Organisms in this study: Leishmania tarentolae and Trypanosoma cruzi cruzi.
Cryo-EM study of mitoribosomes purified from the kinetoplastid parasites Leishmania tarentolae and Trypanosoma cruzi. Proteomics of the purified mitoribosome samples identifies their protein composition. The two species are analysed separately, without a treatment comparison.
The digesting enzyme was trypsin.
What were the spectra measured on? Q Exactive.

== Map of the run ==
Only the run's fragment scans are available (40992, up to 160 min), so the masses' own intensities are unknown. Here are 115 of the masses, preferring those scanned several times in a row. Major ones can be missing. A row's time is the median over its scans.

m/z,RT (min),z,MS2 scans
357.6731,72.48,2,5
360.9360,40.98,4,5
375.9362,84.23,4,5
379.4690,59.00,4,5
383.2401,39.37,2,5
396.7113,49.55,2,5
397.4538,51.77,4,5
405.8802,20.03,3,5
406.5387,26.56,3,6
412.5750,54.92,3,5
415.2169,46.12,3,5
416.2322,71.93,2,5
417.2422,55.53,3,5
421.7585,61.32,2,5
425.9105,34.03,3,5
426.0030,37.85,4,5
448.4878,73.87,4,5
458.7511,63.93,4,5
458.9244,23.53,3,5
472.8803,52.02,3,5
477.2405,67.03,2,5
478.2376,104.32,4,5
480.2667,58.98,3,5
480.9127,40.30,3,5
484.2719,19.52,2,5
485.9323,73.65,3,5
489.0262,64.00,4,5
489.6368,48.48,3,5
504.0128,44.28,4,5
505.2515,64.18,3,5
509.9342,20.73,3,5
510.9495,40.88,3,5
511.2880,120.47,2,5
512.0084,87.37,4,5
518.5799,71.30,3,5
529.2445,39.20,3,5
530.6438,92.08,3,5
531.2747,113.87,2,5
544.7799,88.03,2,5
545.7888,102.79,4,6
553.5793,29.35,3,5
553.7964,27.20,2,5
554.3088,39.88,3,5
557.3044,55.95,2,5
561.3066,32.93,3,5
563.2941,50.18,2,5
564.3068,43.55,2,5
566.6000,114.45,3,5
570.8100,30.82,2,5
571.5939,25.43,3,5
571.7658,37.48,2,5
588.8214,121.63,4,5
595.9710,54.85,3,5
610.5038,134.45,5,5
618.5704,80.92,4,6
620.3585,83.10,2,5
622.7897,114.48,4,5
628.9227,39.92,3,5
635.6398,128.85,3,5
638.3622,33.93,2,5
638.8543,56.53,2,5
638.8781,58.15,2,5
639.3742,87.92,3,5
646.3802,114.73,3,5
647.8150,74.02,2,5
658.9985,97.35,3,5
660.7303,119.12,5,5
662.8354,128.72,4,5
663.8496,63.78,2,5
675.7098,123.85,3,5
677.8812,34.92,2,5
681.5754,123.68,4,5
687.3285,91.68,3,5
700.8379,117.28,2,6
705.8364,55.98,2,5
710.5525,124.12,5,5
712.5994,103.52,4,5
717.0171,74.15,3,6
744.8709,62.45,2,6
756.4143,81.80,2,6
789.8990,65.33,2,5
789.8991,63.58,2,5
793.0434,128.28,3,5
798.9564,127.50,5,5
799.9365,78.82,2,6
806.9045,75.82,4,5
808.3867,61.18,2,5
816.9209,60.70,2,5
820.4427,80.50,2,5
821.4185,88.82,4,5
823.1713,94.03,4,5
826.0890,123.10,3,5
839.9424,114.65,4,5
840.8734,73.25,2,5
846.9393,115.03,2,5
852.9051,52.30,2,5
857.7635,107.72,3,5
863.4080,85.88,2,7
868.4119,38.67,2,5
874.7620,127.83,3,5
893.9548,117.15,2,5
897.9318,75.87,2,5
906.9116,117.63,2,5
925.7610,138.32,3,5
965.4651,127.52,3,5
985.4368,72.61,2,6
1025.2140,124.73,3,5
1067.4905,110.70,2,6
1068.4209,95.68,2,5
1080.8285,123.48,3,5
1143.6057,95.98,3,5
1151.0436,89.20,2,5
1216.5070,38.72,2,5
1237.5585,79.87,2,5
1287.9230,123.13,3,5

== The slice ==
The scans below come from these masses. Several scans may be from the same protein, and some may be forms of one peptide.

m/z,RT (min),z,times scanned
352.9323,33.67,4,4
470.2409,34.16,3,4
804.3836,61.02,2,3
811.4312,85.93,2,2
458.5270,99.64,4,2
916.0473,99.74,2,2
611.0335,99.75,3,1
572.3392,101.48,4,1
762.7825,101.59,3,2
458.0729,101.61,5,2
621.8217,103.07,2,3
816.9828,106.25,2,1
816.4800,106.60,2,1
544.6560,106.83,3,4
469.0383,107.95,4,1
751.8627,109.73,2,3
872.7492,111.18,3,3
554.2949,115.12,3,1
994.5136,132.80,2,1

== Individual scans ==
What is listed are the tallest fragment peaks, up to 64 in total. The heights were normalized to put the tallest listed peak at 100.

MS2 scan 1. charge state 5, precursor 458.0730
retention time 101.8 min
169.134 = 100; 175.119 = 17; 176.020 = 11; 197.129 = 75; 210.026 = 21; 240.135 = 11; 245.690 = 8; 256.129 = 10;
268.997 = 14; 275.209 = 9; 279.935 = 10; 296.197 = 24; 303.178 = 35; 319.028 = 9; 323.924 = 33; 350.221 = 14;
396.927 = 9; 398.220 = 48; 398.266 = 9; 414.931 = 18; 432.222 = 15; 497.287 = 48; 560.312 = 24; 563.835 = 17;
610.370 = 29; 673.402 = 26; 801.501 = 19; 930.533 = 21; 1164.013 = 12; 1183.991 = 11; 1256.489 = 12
Peak assignments:
internal PV-CO	169.13
y1	175.12
internal PV	197.13
internal PGT	256.13
internal PVV	296.20
y2	303.18
internal HVI	350.22
b3	398.22
y3	432.22
b4	497.29
y4	560.31
y9^2	563.84
b5	610.37
y5	673.40
y6	801.50
y7	930.53
Best candidate: LFHVIPGTPVVPVEKLKEQR - 99%

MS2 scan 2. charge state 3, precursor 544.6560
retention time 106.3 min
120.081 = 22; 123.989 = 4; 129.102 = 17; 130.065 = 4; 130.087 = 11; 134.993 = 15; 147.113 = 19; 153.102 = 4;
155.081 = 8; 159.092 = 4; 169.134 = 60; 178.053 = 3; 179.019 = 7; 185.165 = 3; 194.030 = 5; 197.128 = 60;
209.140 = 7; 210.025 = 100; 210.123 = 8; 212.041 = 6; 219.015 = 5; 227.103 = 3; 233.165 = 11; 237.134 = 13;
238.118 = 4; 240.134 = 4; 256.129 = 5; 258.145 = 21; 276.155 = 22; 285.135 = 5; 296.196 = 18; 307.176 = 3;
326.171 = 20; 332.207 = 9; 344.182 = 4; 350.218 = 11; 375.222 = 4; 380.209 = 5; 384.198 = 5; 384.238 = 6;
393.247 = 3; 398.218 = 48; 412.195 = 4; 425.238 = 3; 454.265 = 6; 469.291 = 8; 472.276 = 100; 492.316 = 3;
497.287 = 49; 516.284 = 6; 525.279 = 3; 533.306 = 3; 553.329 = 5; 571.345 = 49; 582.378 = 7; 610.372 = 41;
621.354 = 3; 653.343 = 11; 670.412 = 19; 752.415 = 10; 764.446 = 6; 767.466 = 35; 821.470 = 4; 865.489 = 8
Against scan 1, this peptide measures about 654.38 Da lighter. The peaks in common include that scan's b3, b4 and b5. Moved by the same mass: scan 1's y6 to 147.11 (y1 here), y7 to 276.16 (y2 here).
Peak assignments:
imm F	120.08
y1-H2O	129.10
y1-NH3	130.09
y1	147.11
internal PG	155.08
internal PV-CO	169.13
internal PV	197.13
internal HV-CO	209.14
a2	233.17
internal HV	237.13
internal PGT-H2O	238.12
internal PGT	256.13
y2-H2O	258.15
y2	276.16
internal FH	285.14
internal PVV	296.20
internal PVE	326.17
internal HVI	350.22
y3	375.22
b3-H2O	380.21
y7^2	384.24
internal PVVP	393.25
b3	398.22
internal VPVE	425.24
y4-H2O	454.27
a4	469.29
y4	472.28
internal PVVPV	492.32
b4	497.29
y5-H2O	553.33
y5	571.35
a5	582.38
b5	610.37
y6	670.41
b7	764.45
y7	767.47
b8	865.49
Best candidate: LFHVIPGTPVVPVEK - 99%

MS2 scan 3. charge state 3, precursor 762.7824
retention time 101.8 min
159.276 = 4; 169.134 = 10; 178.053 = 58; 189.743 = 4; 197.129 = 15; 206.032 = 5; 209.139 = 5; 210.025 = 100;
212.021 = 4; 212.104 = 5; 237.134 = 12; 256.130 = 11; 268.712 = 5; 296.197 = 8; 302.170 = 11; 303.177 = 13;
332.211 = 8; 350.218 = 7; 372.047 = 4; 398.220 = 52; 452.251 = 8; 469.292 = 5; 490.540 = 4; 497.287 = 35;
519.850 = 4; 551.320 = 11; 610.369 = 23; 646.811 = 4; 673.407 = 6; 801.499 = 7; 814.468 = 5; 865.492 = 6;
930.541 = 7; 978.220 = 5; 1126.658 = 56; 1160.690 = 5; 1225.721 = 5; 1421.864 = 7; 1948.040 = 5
The same neutral mass as scan 1, at another charge and at about the same time. The peaks in common include that scan's b3, b4, b5, y2, y5, y6 and y7.
Peak assignments:
internal PV-CO	169.13
internal PV	197.13
internal HV-CO	209.14
internal HV	237.13
internal PGT	256.13
internal PVV	296.20
y2	303.18
internal HVI	350.22
b3	398.22
internal PGTPV	452.25
a4	469.29
b4	497.29
internal PGTPVV	551.32
b5	610.37
y5	673.41
y6	801.50
b8	865.49
y7	930.54
y9	1126.66
b11	1160.69
y10	1225.72
y12	1421.86
Best candidate: LFHVIPGTPVVPVEKLKEQR - 99%

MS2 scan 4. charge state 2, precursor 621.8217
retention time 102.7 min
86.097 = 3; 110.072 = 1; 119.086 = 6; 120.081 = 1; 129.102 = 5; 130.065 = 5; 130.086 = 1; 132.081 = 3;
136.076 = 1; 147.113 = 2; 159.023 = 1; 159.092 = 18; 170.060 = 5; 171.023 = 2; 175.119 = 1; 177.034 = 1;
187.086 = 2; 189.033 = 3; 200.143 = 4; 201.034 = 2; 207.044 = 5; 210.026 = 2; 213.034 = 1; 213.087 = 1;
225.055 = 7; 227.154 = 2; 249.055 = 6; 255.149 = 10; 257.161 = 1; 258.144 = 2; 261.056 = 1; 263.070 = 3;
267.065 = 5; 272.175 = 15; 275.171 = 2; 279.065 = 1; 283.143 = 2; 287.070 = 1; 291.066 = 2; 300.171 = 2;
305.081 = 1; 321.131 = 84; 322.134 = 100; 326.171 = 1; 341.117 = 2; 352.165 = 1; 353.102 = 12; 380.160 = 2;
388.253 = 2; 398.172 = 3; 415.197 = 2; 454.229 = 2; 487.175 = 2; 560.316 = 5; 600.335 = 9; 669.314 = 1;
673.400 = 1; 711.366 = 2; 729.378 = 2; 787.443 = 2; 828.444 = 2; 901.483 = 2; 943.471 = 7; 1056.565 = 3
Peak assignments:
imm L/I	86.10
y1-H2O	129.10
y1-NH3	130.09
y1	147.11
imm W	159.09
y2-H2O	257.16
y2-NH3	258.14
a2	272.18
y2	275.17
b2	300.17
y3	388.25
b3	415.20
y5	600.34
y6-H2O	711.37
y6	729.38
y7	828.44
y8	943.47
y9	1056.57
Best candidate: WLDVEPDIQK - 99%

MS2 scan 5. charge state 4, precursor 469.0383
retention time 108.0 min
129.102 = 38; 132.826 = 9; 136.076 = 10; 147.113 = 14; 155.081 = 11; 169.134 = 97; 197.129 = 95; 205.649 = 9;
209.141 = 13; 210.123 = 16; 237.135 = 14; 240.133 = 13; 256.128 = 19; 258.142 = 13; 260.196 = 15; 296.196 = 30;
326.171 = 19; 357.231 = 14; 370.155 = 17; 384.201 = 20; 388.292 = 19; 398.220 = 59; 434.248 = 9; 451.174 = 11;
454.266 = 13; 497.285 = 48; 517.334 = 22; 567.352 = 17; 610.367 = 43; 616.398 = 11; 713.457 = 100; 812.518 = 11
Compared with scan 2, the neutral mass is about 241.18 Da heavier. Shared peaks include that scan's b3, b4, b5 and y1. Shifted by that mass: scan 2's y2 to 517.33 (y4 here), y3 to 616.40 (y5 here), y4 to 713.46 (y6 here), y5 to 812.52 (y7 here).
Peak assignments:
y1-H2O	129.10
y1	147.11
internal PG	155.08
internal PV-CO	169.13
internal PV	197.13
internal HV-CO	209.14
internal HV	237.14
internal EK-H2O	240.13
internal PGT	256.13
internal EK	258.14
y2	260.20
internal PVV	296.20
internal PVE	326.17
y6^2	357.23
internal FHV	384.20
y3	388.29
b3	398.22
internal PVEK	454.27
b4	497.29
y4	517.33
internal PVEKL	567.35
b5	610.37
y5	616.40
y6	713.46
y7	812.52
Best candidate: LFHVIPGTPVVPVEKLK - 99%

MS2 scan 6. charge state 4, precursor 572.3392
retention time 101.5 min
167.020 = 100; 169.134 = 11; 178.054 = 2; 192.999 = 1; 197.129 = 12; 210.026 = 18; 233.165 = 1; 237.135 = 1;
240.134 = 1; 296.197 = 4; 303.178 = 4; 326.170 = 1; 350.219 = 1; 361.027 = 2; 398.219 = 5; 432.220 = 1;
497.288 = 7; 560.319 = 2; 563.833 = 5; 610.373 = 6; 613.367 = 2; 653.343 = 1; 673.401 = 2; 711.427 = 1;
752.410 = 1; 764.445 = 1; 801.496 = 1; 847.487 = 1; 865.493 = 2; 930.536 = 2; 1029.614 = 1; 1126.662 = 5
The same neutral mass as scan 1, at another charge and at about the same time. Shared peaks include that scan's b5, y2, y3, y4, y5, y6, y7 and y9^2.
Peak assignments:
a2	233.17
internal PVV	296.20
y2	303.18
internal PVE	326.17
internal HVI	350.22
b3	398.22
y3	432.22
b4	497.29
y4	560.32
y9^2	563.83
b5	610.37
y10^2	613.37
y5	673.40
y12^2	711.43
b7	764.45
y6	801.50
b8-H2O	847.49
b8	865.49
y7	930.54
y8	1029.61
y9	1126.66
Best candidate: LFHVIPGTPVVPVEKLKEQR - 99%

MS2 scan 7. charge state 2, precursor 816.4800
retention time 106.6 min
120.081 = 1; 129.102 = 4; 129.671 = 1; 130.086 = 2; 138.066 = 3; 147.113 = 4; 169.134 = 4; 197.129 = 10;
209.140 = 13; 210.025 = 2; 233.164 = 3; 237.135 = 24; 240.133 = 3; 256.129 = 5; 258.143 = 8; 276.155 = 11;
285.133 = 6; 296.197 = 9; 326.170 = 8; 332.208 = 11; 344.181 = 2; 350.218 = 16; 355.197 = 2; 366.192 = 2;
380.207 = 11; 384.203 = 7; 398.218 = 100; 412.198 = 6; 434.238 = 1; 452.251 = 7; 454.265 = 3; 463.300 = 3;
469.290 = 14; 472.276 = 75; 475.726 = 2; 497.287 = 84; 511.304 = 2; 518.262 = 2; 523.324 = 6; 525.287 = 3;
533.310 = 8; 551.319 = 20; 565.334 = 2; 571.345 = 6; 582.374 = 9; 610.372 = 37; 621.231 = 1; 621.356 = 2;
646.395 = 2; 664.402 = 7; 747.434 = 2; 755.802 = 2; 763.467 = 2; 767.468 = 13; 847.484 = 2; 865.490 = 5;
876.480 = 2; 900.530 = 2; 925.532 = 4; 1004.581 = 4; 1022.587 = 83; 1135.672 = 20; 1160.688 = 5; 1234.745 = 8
The same neutral mass as scan 2, at another charge and at about the same time. The peaks in common include that scan's b4, b5, b8, y1, y2, y4, y5 and y7.
Peak assignments:
imm F	120.08
y1-H2O	129.10
y1-NH3	130.09
y1	147.11
internal PV-CO	169.13
internal PV	197.13
internal HV-CO	209.14
a2	233.16
internal HV	237.14
internal PGT	256.13
y2-H2O	258.14
y2	276.16
internal FH	285.13
internal PVV	296.20
internal PVE	326.17
internal HVI	350.22
internal GTPV	355.20
b3-H2O	380.21
internal FHV	384.20
b3	398.22
internal PGTPV	452.25
y4-H2O	454.27
a4	469.29
y4	472.28
b4	497.29
internal PGTPVV	551.32
y5	571.35
a5	582.37
b5	610.37
internal PVVPVE	621.36
y7	767.47
b8-H2O	847.48
b8	865.49
y9	925.53
y10-H2O	1004.58
y10	1022.59
y11	1135.67
b11	1160.69
y12	1234.75
Best candidate: LFHVIPGTPVVPVEK - 99%

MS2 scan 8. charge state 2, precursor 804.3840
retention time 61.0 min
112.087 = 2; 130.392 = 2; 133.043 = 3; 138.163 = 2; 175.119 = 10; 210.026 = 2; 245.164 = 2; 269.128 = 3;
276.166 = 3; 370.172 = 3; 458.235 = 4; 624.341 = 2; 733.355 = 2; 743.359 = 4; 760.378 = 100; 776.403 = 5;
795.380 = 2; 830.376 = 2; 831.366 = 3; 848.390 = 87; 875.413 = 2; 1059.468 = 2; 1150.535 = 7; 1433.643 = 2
Peak assignments:
imm R-NH3	112.09
imm C(cam)	133.04
y1	175.12
y2	276.17
b4	458.24
b6	733.36
y6-NH3	743.36
y6	760.38
parent-H2O^2	795.38
b7-H2O	830.38
b7-NH3	831.37
b7	848.39
y7	875.41
y9	1150.54
b12	1433.64
Best candidate: ATERFQDPNC(cam)LTR - 99%

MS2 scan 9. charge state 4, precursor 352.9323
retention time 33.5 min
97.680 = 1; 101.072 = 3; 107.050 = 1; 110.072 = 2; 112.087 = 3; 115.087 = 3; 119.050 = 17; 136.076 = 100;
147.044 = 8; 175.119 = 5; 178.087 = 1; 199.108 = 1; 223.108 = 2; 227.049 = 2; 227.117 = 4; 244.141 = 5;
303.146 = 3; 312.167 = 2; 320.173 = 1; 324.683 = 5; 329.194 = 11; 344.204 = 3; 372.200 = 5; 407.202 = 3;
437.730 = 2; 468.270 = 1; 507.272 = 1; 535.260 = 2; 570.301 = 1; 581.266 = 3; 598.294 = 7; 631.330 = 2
Peak assignments:
imm Q	101.07
imm R-NH3	112.09
imm Y	136.08
y1	175.12
a2	223.11
internal SR	244.14
y3-NH3	312.17
internal YR	320.17
y5^2	324.68
y3	329.19
internal SRQ	372.20
b3	407.20
y7^2	437.73
y4-NH3	468.27
a4	507.27
b4	535.26
y5-NH3	631.33
Best candidate: YSRQPEYRPGR - 99%

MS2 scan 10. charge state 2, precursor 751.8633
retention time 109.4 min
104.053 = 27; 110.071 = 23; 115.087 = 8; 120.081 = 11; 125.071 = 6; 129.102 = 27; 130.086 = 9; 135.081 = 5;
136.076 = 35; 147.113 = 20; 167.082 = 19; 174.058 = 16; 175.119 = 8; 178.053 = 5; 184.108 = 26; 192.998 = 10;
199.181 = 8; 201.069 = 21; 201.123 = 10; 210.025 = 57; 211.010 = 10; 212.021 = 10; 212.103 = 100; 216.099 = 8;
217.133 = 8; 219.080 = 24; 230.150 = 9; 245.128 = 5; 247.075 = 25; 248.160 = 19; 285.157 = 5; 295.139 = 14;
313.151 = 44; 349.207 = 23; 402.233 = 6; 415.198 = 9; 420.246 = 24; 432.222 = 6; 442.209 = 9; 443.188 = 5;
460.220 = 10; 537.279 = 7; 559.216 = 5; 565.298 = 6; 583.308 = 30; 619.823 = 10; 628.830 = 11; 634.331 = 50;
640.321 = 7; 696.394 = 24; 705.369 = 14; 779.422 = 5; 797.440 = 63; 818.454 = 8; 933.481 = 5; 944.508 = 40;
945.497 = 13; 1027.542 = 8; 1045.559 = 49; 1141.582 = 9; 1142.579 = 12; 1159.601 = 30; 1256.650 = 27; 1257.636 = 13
Peak assignments:
imm M	104.05
imm F	120.08
y1-H2O	129.10
y1-NH3	130.09
imm Y	136.08
y1	147.11
internal PN-CO	184.11
internal PN	212.10
internal NT	216.10
a2	219.08
y2-H2O	230.15
b2	247.08
y2	248.16
internal PNT-H2O	295.14
internal PNT	313.15
y3	349.21
y4-H2O	402.23
y4	420.25
internal PNTF	460.22
b5	559.22
y5-H2O	565.30
y5	583.31
y11-H2O^2	619.82
y11^2	628.83
y6	696.39
y7	797.44
y8	944.51
y9-H2O	1027.54
y9	1045.56
y10-H2O	1141.58
y10-NH3	1142.58
y10	1159.60
y11	1256.65
Best candidate: MDPNTFTLYATTK - 99%

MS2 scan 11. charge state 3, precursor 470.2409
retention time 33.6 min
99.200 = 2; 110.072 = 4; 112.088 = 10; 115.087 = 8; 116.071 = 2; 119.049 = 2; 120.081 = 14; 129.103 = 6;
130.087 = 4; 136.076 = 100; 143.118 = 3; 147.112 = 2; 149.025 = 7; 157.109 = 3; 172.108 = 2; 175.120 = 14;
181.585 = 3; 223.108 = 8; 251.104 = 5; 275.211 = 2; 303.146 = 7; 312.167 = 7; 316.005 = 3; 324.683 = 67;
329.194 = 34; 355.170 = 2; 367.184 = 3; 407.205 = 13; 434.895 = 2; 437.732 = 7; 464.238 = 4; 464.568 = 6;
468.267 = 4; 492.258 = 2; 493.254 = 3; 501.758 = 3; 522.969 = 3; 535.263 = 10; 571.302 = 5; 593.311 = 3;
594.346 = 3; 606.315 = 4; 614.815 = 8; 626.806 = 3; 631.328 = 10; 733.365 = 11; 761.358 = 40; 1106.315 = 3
The same neutral mass as scan 9, in a different charge state and at about the same time. The peaks in common include scan 9's b3, b4, y1, y3, y5^2 and y7^2.
Peak assignments:
imm R-NH3	112.09
imm Y	136.08
y1-H2O	157.11
y1	175.12
a2	223.11
b2	251.10
y3-NH3	312.17
y5^2	324.68
y3	329.19
b3	407.21
y7^2	437.73
parent-H2O^3	464.24
parent-NH3^3	464.57
y4-NH3	468.27
y8^2	501.76
b4	535.26
y9-NH3^2	571.30
y10-NH3^2	614.82
y5-NH3	631.33
a6	733.37
b6	761.36
Best candidate: YSRQPEYRPGR - 99%

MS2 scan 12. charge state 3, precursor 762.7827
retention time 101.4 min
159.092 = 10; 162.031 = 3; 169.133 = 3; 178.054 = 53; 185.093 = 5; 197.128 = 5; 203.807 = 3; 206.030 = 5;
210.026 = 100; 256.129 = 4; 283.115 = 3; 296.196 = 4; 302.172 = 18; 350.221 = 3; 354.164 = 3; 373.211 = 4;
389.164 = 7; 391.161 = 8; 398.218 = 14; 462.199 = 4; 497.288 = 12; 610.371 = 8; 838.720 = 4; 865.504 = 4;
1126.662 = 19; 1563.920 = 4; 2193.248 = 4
The same precursor as scan 3 and at about the same time. Shared peaks include scan 3's b3, b4, b5, b8 and y9.
Peak assignments:
b3	398.22
b4	497.29
b5	610.37
b8	865.50
y9	1126.66
Best candidate: LFHVIPGTPVVPVEKLKEQR - 90%

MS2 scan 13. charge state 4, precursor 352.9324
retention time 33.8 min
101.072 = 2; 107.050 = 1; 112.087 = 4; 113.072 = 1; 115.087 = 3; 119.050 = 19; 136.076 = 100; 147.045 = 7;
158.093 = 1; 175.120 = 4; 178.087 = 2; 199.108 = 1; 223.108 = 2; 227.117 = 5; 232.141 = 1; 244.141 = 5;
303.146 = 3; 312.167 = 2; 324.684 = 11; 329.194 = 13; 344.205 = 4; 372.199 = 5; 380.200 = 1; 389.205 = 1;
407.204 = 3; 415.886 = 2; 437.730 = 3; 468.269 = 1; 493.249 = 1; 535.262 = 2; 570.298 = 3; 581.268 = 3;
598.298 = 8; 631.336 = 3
Same neutral mass as scan 11, in a different charge state and at about the same time. Recurring here: that scan's b3, b4, y1, y3, y5^2 and y7^2.
Peak assignments:
imm Q	101.07
imm R-NH3	112.09
imm Y	136.08
y1-NH3	158.09
y1	175.12
a2	223.11
y2	232.14
internal SR	244.14
y3-NH3	312.17
y5^2	324.68
y3	329.19
internal SRQ	372.20
y6-H2O^2	380.20
y6^2	389.21
b3	407.20
y10^3	415.89
y7^2	437.73
y4-NH3	468.27
y8-NH3^2	493.25
b4	535.26
y5-NH3	631.34
Best candidate: YSRQPEYRPGR - 99%

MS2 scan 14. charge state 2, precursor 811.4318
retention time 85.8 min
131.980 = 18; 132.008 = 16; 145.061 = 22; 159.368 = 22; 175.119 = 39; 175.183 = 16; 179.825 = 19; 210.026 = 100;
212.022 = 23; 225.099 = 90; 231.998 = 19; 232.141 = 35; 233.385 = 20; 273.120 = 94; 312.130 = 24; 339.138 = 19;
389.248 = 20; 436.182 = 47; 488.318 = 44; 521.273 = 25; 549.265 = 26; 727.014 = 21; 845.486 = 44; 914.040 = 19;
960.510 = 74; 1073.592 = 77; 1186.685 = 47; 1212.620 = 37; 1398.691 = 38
Peak assignments:
b2	145.06
y1	175.12
b3	273.12
y3	389.25
b4	436.18
y4	488.32
a5	521.27
b5	549.27
y7	845.49
y8	960.51
y9	1073.59
y10	1186.69
Best candidate: SGQYLLDKNDVLTR - 99%

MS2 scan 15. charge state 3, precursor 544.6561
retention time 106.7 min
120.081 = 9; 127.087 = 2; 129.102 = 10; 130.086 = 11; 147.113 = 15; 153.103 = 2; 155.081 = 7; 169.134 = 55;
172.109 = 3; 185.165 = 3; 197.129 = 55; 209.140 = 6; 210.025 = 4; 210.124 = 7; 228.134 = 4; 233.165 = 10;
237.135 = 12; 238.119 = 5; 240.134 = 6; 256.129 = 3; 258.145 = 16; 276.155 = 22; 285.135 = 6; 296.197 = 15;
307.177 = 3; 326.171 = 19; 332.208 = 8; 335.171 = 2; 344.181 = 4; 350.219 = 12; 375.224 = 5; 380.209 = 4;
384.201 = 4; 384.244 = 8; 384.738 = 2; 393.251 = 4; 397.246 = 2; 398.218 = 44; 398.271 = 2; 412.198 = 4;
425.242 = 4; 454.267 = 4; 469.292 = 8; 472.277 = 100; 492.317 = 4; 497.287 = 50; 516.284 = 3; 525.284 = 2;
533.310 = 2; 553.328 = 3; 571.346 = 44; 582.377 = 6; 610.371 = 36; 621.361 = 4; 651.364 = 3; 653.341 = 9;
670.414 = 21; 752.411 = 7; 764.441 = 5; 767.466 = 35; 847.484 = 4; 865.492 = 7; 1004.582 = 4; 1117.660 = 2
Same precursor as scan 2 and at about the same time. The peaks in common include that scan's b8, y1, y2, y3, y4, y5, y6 and y7.
Peak assignments:
imm F	120.08
internal PG-CO	127.09
y1-H2O	129.10
y1-NH3	130.09
y1	147.11
internal PG	155.08
internal PV-CO	169.13
internal PV	197.13
internal HV-CO	209.14
a2	233.17
internal HV	237.14
internal PGT-H2O	238.12
internal PGT	256.13
y2-H2O	258.15
y2	276.16
internal FH	285.14
internal PVV	296.20
internal PVE	326.17
internal HVI	350.22
y3	375.22
b3-H2O	380.21
internal FHV	384.20
internal PVVP	393.25
internal TPVV	397.25
b3	398.22
internal VPVE	425.24
y4-H2O	454.27
a4	469.29
y4	472.28
internal PVVPV	492.32
b4	497.29
y5	571.35
a5	582.38
b5	610.37
internal PVVPVE	621.36
y6	670.41
b7	764.44
y7	767.47
b8-H2O	847.48
b8	865.49
y10-H2O	1004.58
y11-H2O	1117.66
Best candidate: LFHVIPGTPVVPVEK - 99%

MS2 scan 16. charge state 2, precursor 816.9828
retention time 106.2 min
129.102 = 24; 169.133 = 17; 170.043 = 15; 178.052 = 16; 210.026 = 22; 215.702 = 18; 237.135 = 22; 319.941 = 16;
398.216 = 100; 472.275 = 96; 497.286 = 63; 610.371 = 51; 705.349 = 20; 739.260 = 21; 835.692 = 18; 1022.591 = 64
Peak assignments:
y1-H2O	129.10
internal HV	237.14
b3	398.22
y4	472.28
b4	497.29
b5	610.37
y10	1022.59
Best candidate: LFHVIPGTPVVPVEK via the M+1 peak - 90%

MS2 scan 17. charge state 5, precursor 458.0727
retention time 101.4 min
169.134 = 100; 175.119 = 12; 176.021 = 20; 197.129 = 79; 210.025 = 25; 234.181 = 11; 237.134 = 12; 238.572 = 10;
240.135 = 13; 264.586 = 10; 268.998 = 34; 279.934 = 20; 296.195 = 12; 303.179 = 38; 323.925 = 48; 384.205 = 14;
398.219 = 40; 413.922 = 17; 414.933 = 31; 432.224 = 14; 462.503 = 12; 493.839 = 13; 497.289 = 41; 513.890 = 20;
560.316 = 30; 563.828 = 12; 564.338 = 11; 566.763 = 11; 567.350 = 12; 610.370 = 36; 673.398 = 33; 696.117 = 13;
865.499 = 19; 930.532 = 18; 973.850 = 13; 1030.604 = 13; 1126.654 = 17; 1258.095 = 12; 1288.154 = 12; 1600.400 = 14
The same neutral mass as scan 6, at another charge and at about the same time. The peaks in common include that scan's b8, y2, y3, y4, y5, y7, y9 and y9^2.
Peak assignments:
y1	175.12
internal PVV	296.20
y2	303.18
internal FHV	384.21
b3	398.22
y3	432.22
b4	497.29
y4	560.32
y9^2	563.83
internal PVEKL	567.35
b5	610.37
y5	673.40
b8	865.50
y7	930.53
y9	1126.65
Best candidate: LFHVIPGTPVVPVEKLKEQR - 99%

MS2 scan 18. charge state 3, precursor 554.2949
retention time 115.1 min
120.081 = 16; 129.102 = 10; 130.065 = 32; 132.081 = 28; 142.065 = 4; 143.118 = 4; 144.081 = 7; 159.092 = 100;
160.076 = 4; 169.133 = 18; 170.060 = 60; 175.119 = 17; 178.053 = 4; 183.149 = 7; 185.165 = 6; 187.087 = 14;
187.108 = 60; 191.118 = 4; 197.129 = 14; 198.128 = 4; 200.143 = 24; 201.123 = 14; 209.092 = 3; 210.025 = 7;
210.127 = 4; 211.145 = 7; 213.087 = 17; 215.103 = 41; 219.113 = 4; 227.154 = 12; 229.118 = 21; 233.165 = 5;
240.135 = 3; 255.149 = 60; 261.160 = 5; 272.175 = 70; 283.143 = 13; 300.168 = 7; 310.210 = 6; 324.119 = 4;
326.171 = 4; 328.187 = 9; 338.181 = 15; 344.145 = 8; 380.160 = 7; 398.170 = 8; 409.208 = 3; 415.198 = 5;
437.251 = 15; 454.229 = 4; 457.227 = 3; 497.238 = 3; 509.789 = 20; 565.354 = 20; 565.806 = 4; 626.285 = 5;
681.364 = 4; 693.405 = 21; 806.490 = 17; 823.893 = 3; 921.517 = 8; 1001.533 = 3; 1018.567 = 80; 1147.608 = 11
Compared with scan 4, the neutral mass is about 418.23 Da heavier. Recurring here: scan 4's b2 and b3. Moved by the same mass: scan 4's y2 to 693.41 (y5 here), y3 to 806.49 (y6 here), y5 to 1018.57 (y8 here), y6 to 1147.61 (y9 here).
Peak assignments:
imm W	159.09
y1	175.12
internal DV-CO	187.11
internal LD-CO	201.12
internal PD	213.09
internal DV	215.10
internal LD	229.12
a2	272.18
b2	300.17
internal VEP	326.17
internal LDV	328.19
y2	338.18
internal DVE	344.15
b3	415.20
y3	437.25
internal PDIQ	454.23
internal LDVE	457.23
y8^2	509.79
y11^2	681.36
y5	693.41
y6	806.49
y7	921.52
y8	1018.57
y9	1147.61
Best candidate: WLDVEPDIQKVYR - 99%

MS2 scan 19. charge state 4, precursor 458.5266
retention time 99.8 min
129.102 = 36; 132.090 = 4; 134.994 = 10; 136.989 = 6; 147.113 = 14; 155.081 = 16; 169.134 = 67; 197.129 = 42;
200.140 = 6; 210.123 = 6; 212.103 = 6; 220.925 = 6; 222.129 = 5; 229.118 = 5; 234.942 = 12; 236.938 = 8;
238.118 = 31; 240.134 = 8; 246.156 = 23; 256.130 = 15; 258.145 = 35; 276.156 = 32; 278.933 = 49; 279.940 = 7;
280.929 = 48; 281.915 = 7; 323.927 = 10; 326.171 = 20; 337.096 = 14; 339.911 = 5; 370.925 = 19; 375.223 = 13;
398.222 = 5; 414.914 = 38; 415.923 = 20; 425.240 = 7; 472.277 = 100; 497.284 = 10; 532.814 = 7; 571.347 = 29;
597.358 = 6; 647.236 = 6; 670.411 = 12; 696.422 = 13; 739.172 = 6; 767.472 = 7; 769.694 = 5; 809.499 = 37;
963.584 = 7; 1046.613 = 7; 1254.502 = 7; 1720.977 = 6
Against scan 15, the neutral mass is about 199.13 Da heavier. The peaks in common include scan 15's y1, y2, y3, y4, y5, y6 and y7. Shifted by that mass: that scan's b3 to 597.36 (b5 here), b4 to 696.42 (b6 here), b5 to 809.50 (b7 here), b7 to 963.58 (b9 here).
Peak assignments:
y1-H2O	129.10
y1	147.11
b2	200.14
internal PGT-H2O	238.12
internal PGT	256.13
y2-H2O	258.15
y2	276.16
internal PVE	326.17
y3	375.22
internal LFH	398.22
internal VPVE	425.24
y4	472.28
internal LFHV	497.28
b10^2	532.81
y5	571.35
b5	597.36
y6	670.41
b6	696.42
y7	767.47
b7	809.50
b9	963.58
b10-H2O	1046.61
Best candidate: AKLFHVIPGTPVVPVEK - 99%

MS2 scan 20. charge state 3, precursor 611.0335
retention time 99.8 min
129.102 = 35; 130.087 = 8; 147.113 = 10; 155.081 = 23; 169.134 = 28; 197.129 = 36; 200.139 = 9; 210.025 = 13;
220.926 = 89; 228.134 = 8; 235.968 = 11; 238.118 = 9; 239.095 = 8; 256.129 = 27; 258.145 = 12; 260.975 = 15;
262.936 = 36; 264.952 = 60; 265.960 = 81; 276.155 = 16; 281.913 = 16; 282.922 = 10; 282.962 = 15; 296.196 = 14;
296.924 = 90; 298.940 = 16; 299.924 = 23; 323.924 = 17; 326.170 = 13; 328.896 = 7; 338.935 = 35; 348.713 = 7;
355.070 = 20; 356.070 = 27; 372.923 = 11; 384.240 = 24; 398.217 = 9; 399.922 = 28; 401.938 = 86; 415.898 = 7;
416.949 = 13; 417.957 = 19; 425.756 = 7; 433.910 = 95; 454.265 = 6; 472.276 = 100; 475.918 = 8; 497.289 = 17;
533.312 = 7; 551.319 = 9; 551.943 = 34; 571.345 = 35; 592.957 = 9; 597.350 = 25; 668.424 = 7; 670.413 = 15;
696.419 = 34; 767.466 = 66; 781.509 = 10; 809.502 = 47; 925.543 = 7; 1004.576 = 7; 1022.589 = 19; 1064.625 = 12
Same neutral mass as scan 19, in a different charge state and at about the same time. Recurring here: scan 19's b6, b7, y1, y2, y4, y5, y6 and y7.
Peak assignments:
y1-H2O	129.10
y1-NH3	130.09
y1	147.11
b2	200.14
internal PGT-H2O	238.12
internal PGT	256.13
y2-H2O	258.15
y2	276.16
b3-NH3	296.20
internal PVE	326.17
b6^2	348.71
y7^2	384.24
internal LFH	398.22
y8-H2O^2	425.76
y4-H2O	454.27
y4	472.28
internal LFHV	497.29
internal PGTPVV	551.32
y5	571.35
b5	597.35
a6	668.42
y6	670.41
b6	696.42
y7	767.47
a7	781.51
b7	809.50
y9	925.54
y10-H2O	1004.58
y10	1022.59
b10	1064.63
Best candidate: AKLFHVIPGTPVVPVEK - 99%

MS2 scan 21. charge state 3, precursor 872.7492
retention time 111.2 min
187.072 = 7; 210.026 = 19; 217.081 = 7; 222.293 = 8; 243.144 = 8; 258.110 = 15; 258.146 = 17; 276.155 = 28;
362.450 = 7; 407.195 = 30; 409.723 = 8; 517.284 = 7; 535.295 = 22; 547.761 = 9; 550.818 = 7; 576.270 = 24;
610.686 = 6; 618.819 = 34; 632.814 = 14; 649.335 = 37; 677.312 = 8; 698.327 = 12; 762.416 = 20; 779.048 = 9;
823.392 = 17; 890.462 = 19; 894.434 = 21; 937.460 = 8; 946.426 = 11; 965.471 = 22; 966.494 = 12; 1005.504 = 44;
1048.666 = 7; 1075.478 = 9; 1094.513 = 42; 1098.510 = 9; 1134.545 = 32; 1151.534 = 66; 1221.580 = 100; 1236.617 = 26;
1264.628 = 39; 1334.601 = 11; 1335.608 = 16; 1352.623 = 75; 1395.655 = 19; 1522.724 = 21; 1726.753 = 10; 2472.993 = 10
Peak assignments: none
Best candidate: no reliable match

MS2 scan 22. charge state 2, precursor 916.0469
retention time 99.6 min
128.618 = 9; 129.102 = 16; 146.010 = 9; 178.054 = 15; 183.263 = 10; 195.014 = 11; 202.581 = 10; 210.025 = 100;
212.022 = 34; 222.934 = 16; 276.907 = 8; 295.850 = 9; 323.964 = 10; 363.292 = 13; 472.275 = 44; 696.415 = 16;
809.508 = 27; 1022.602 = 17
The same neutral mass as scan 20, at another charge and at about the same time. Shared peaks include that scan's b6, b7, y4 and y10.
Peak assignments:
y1-H2O	129.10
y4	472.28
b6	696.42
b7	809.51
y10	1022.60
Best candidate: AKLFHVIPGTPVVPVEK - 60%; else another sequence or form - 40%

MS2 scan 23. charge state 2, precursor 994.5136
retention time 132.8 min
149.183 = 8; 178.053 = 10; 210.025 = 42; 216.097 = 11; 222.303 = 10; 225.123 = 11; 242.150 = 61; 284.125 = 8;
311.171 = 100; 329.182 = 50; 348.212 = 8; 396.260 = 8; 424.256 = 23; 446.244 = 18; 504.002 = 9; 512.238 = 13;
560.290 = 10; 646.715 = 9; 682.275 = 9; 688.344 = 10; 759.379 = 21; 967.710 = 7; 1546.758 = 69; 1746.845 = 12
Peak assignments:
internal QS	216.10
b2-NH3	225.12
b2	242.15
internal PDA	284.13
b3-H2O	311.17
b3	329.18
b4-H2O	424.26
y4	446.24
internal PDAVE	512.24
y5	560.29
y6	688.34
y7	759.38
y14	1546.76
Best candidate: IQSIPDAVEYIAQNPMAK - 90%

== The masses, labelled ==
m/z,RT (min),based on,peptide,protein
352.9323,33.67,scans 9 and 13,YSRQPEYRPGR,Uncharacterized protein (A0A640KBD2)
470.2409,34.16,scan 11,YSRQPEYRPGR,Uncharacterized protein (A0A640KBD2)
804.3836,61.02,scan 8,ATERFQDPNC(cam)LTR,Uncharacterized protein (A0A640KBD2)
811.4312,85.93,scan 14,SGQYLLDKNDVLTR,Acyl carrier protein (A0A640KIZ3)
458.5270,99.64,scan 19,AKLFHVIPGTPVVPVEK,Uncharacterized protein (A0A640KBD2)
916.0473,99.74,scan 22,AKLFHVIPGTPVVPVEK (uncertain),"Uncharacterized protein (A0A640KBD2), if the peptide is right"
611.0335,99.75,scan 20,AKLFHVIPGTPVVPVEK,Uncharacterized protein (A0A640KBD2)
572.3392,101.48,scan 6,LFHVIPGTPVVPVEKLKEQR,Uncharacterized protein (A0A640KBD2)
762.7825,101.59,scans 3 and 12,LFHVIPGTPVVPVEKLKEQR,Uncharacterized protein (A0A640KBD2)
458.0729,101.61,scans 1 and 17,LFHVIPGTPVVPVEKLKEQR,Uncharacterized protein (A0A640KBD2)
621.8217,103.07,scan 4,WLDVEPDIQK,Uncharacterized protein (A0A640KBD2)
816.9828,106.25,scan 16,LFHVIPGTPVVPVEK via the M+1 peak,Uncharacterized protein (A0A640KBD2)
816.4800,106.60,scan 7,LFHVIPGTPVVPVEK,Uncharacterized protein (A0A640KBD2)
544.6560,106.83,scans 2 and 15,LFHVIPGTPVVPVEK,Uncharacterized protein (A0A640KBD2)
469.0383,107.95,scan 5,LFHVIPGTPVVPVEKLK,Uncharacterized protein (A0A640KBD2)
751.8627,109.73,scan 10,MDPNTFTLYATTK,Uncharacterized protein (A0A640KBD2)
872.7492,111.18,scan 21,not assigned,-
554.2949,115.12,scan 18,WLDVEPDIQKVYR,Uncharacterized protein (A0A640KBD2)
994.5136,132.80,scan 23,IQSIPDAVEYIAQNPMAK,Acyl carrier protein (A0A640KIZ3)

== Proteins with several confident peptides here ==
- Scans 1, 2, 3, 4, 5, 6, 7, 8, 9, 10, 11, 12, 13, 15, 16, 17, 18, 19 and 20: 9 peptides of Uncharacterized protein (LtaPh_1311000, A0A640KBD2). These scans cover residues 228-249, 257-267, 271-283, 299-311 and 357-369 of its 384 residues. Scan 22 may belong here too.
- Scans 14 and 23: 2 peptides of Acyl carrier protein (LtaPh_2702800, A0A640KIZ3). These scans cover residues 64-77 and 133-150 of its 150 residues.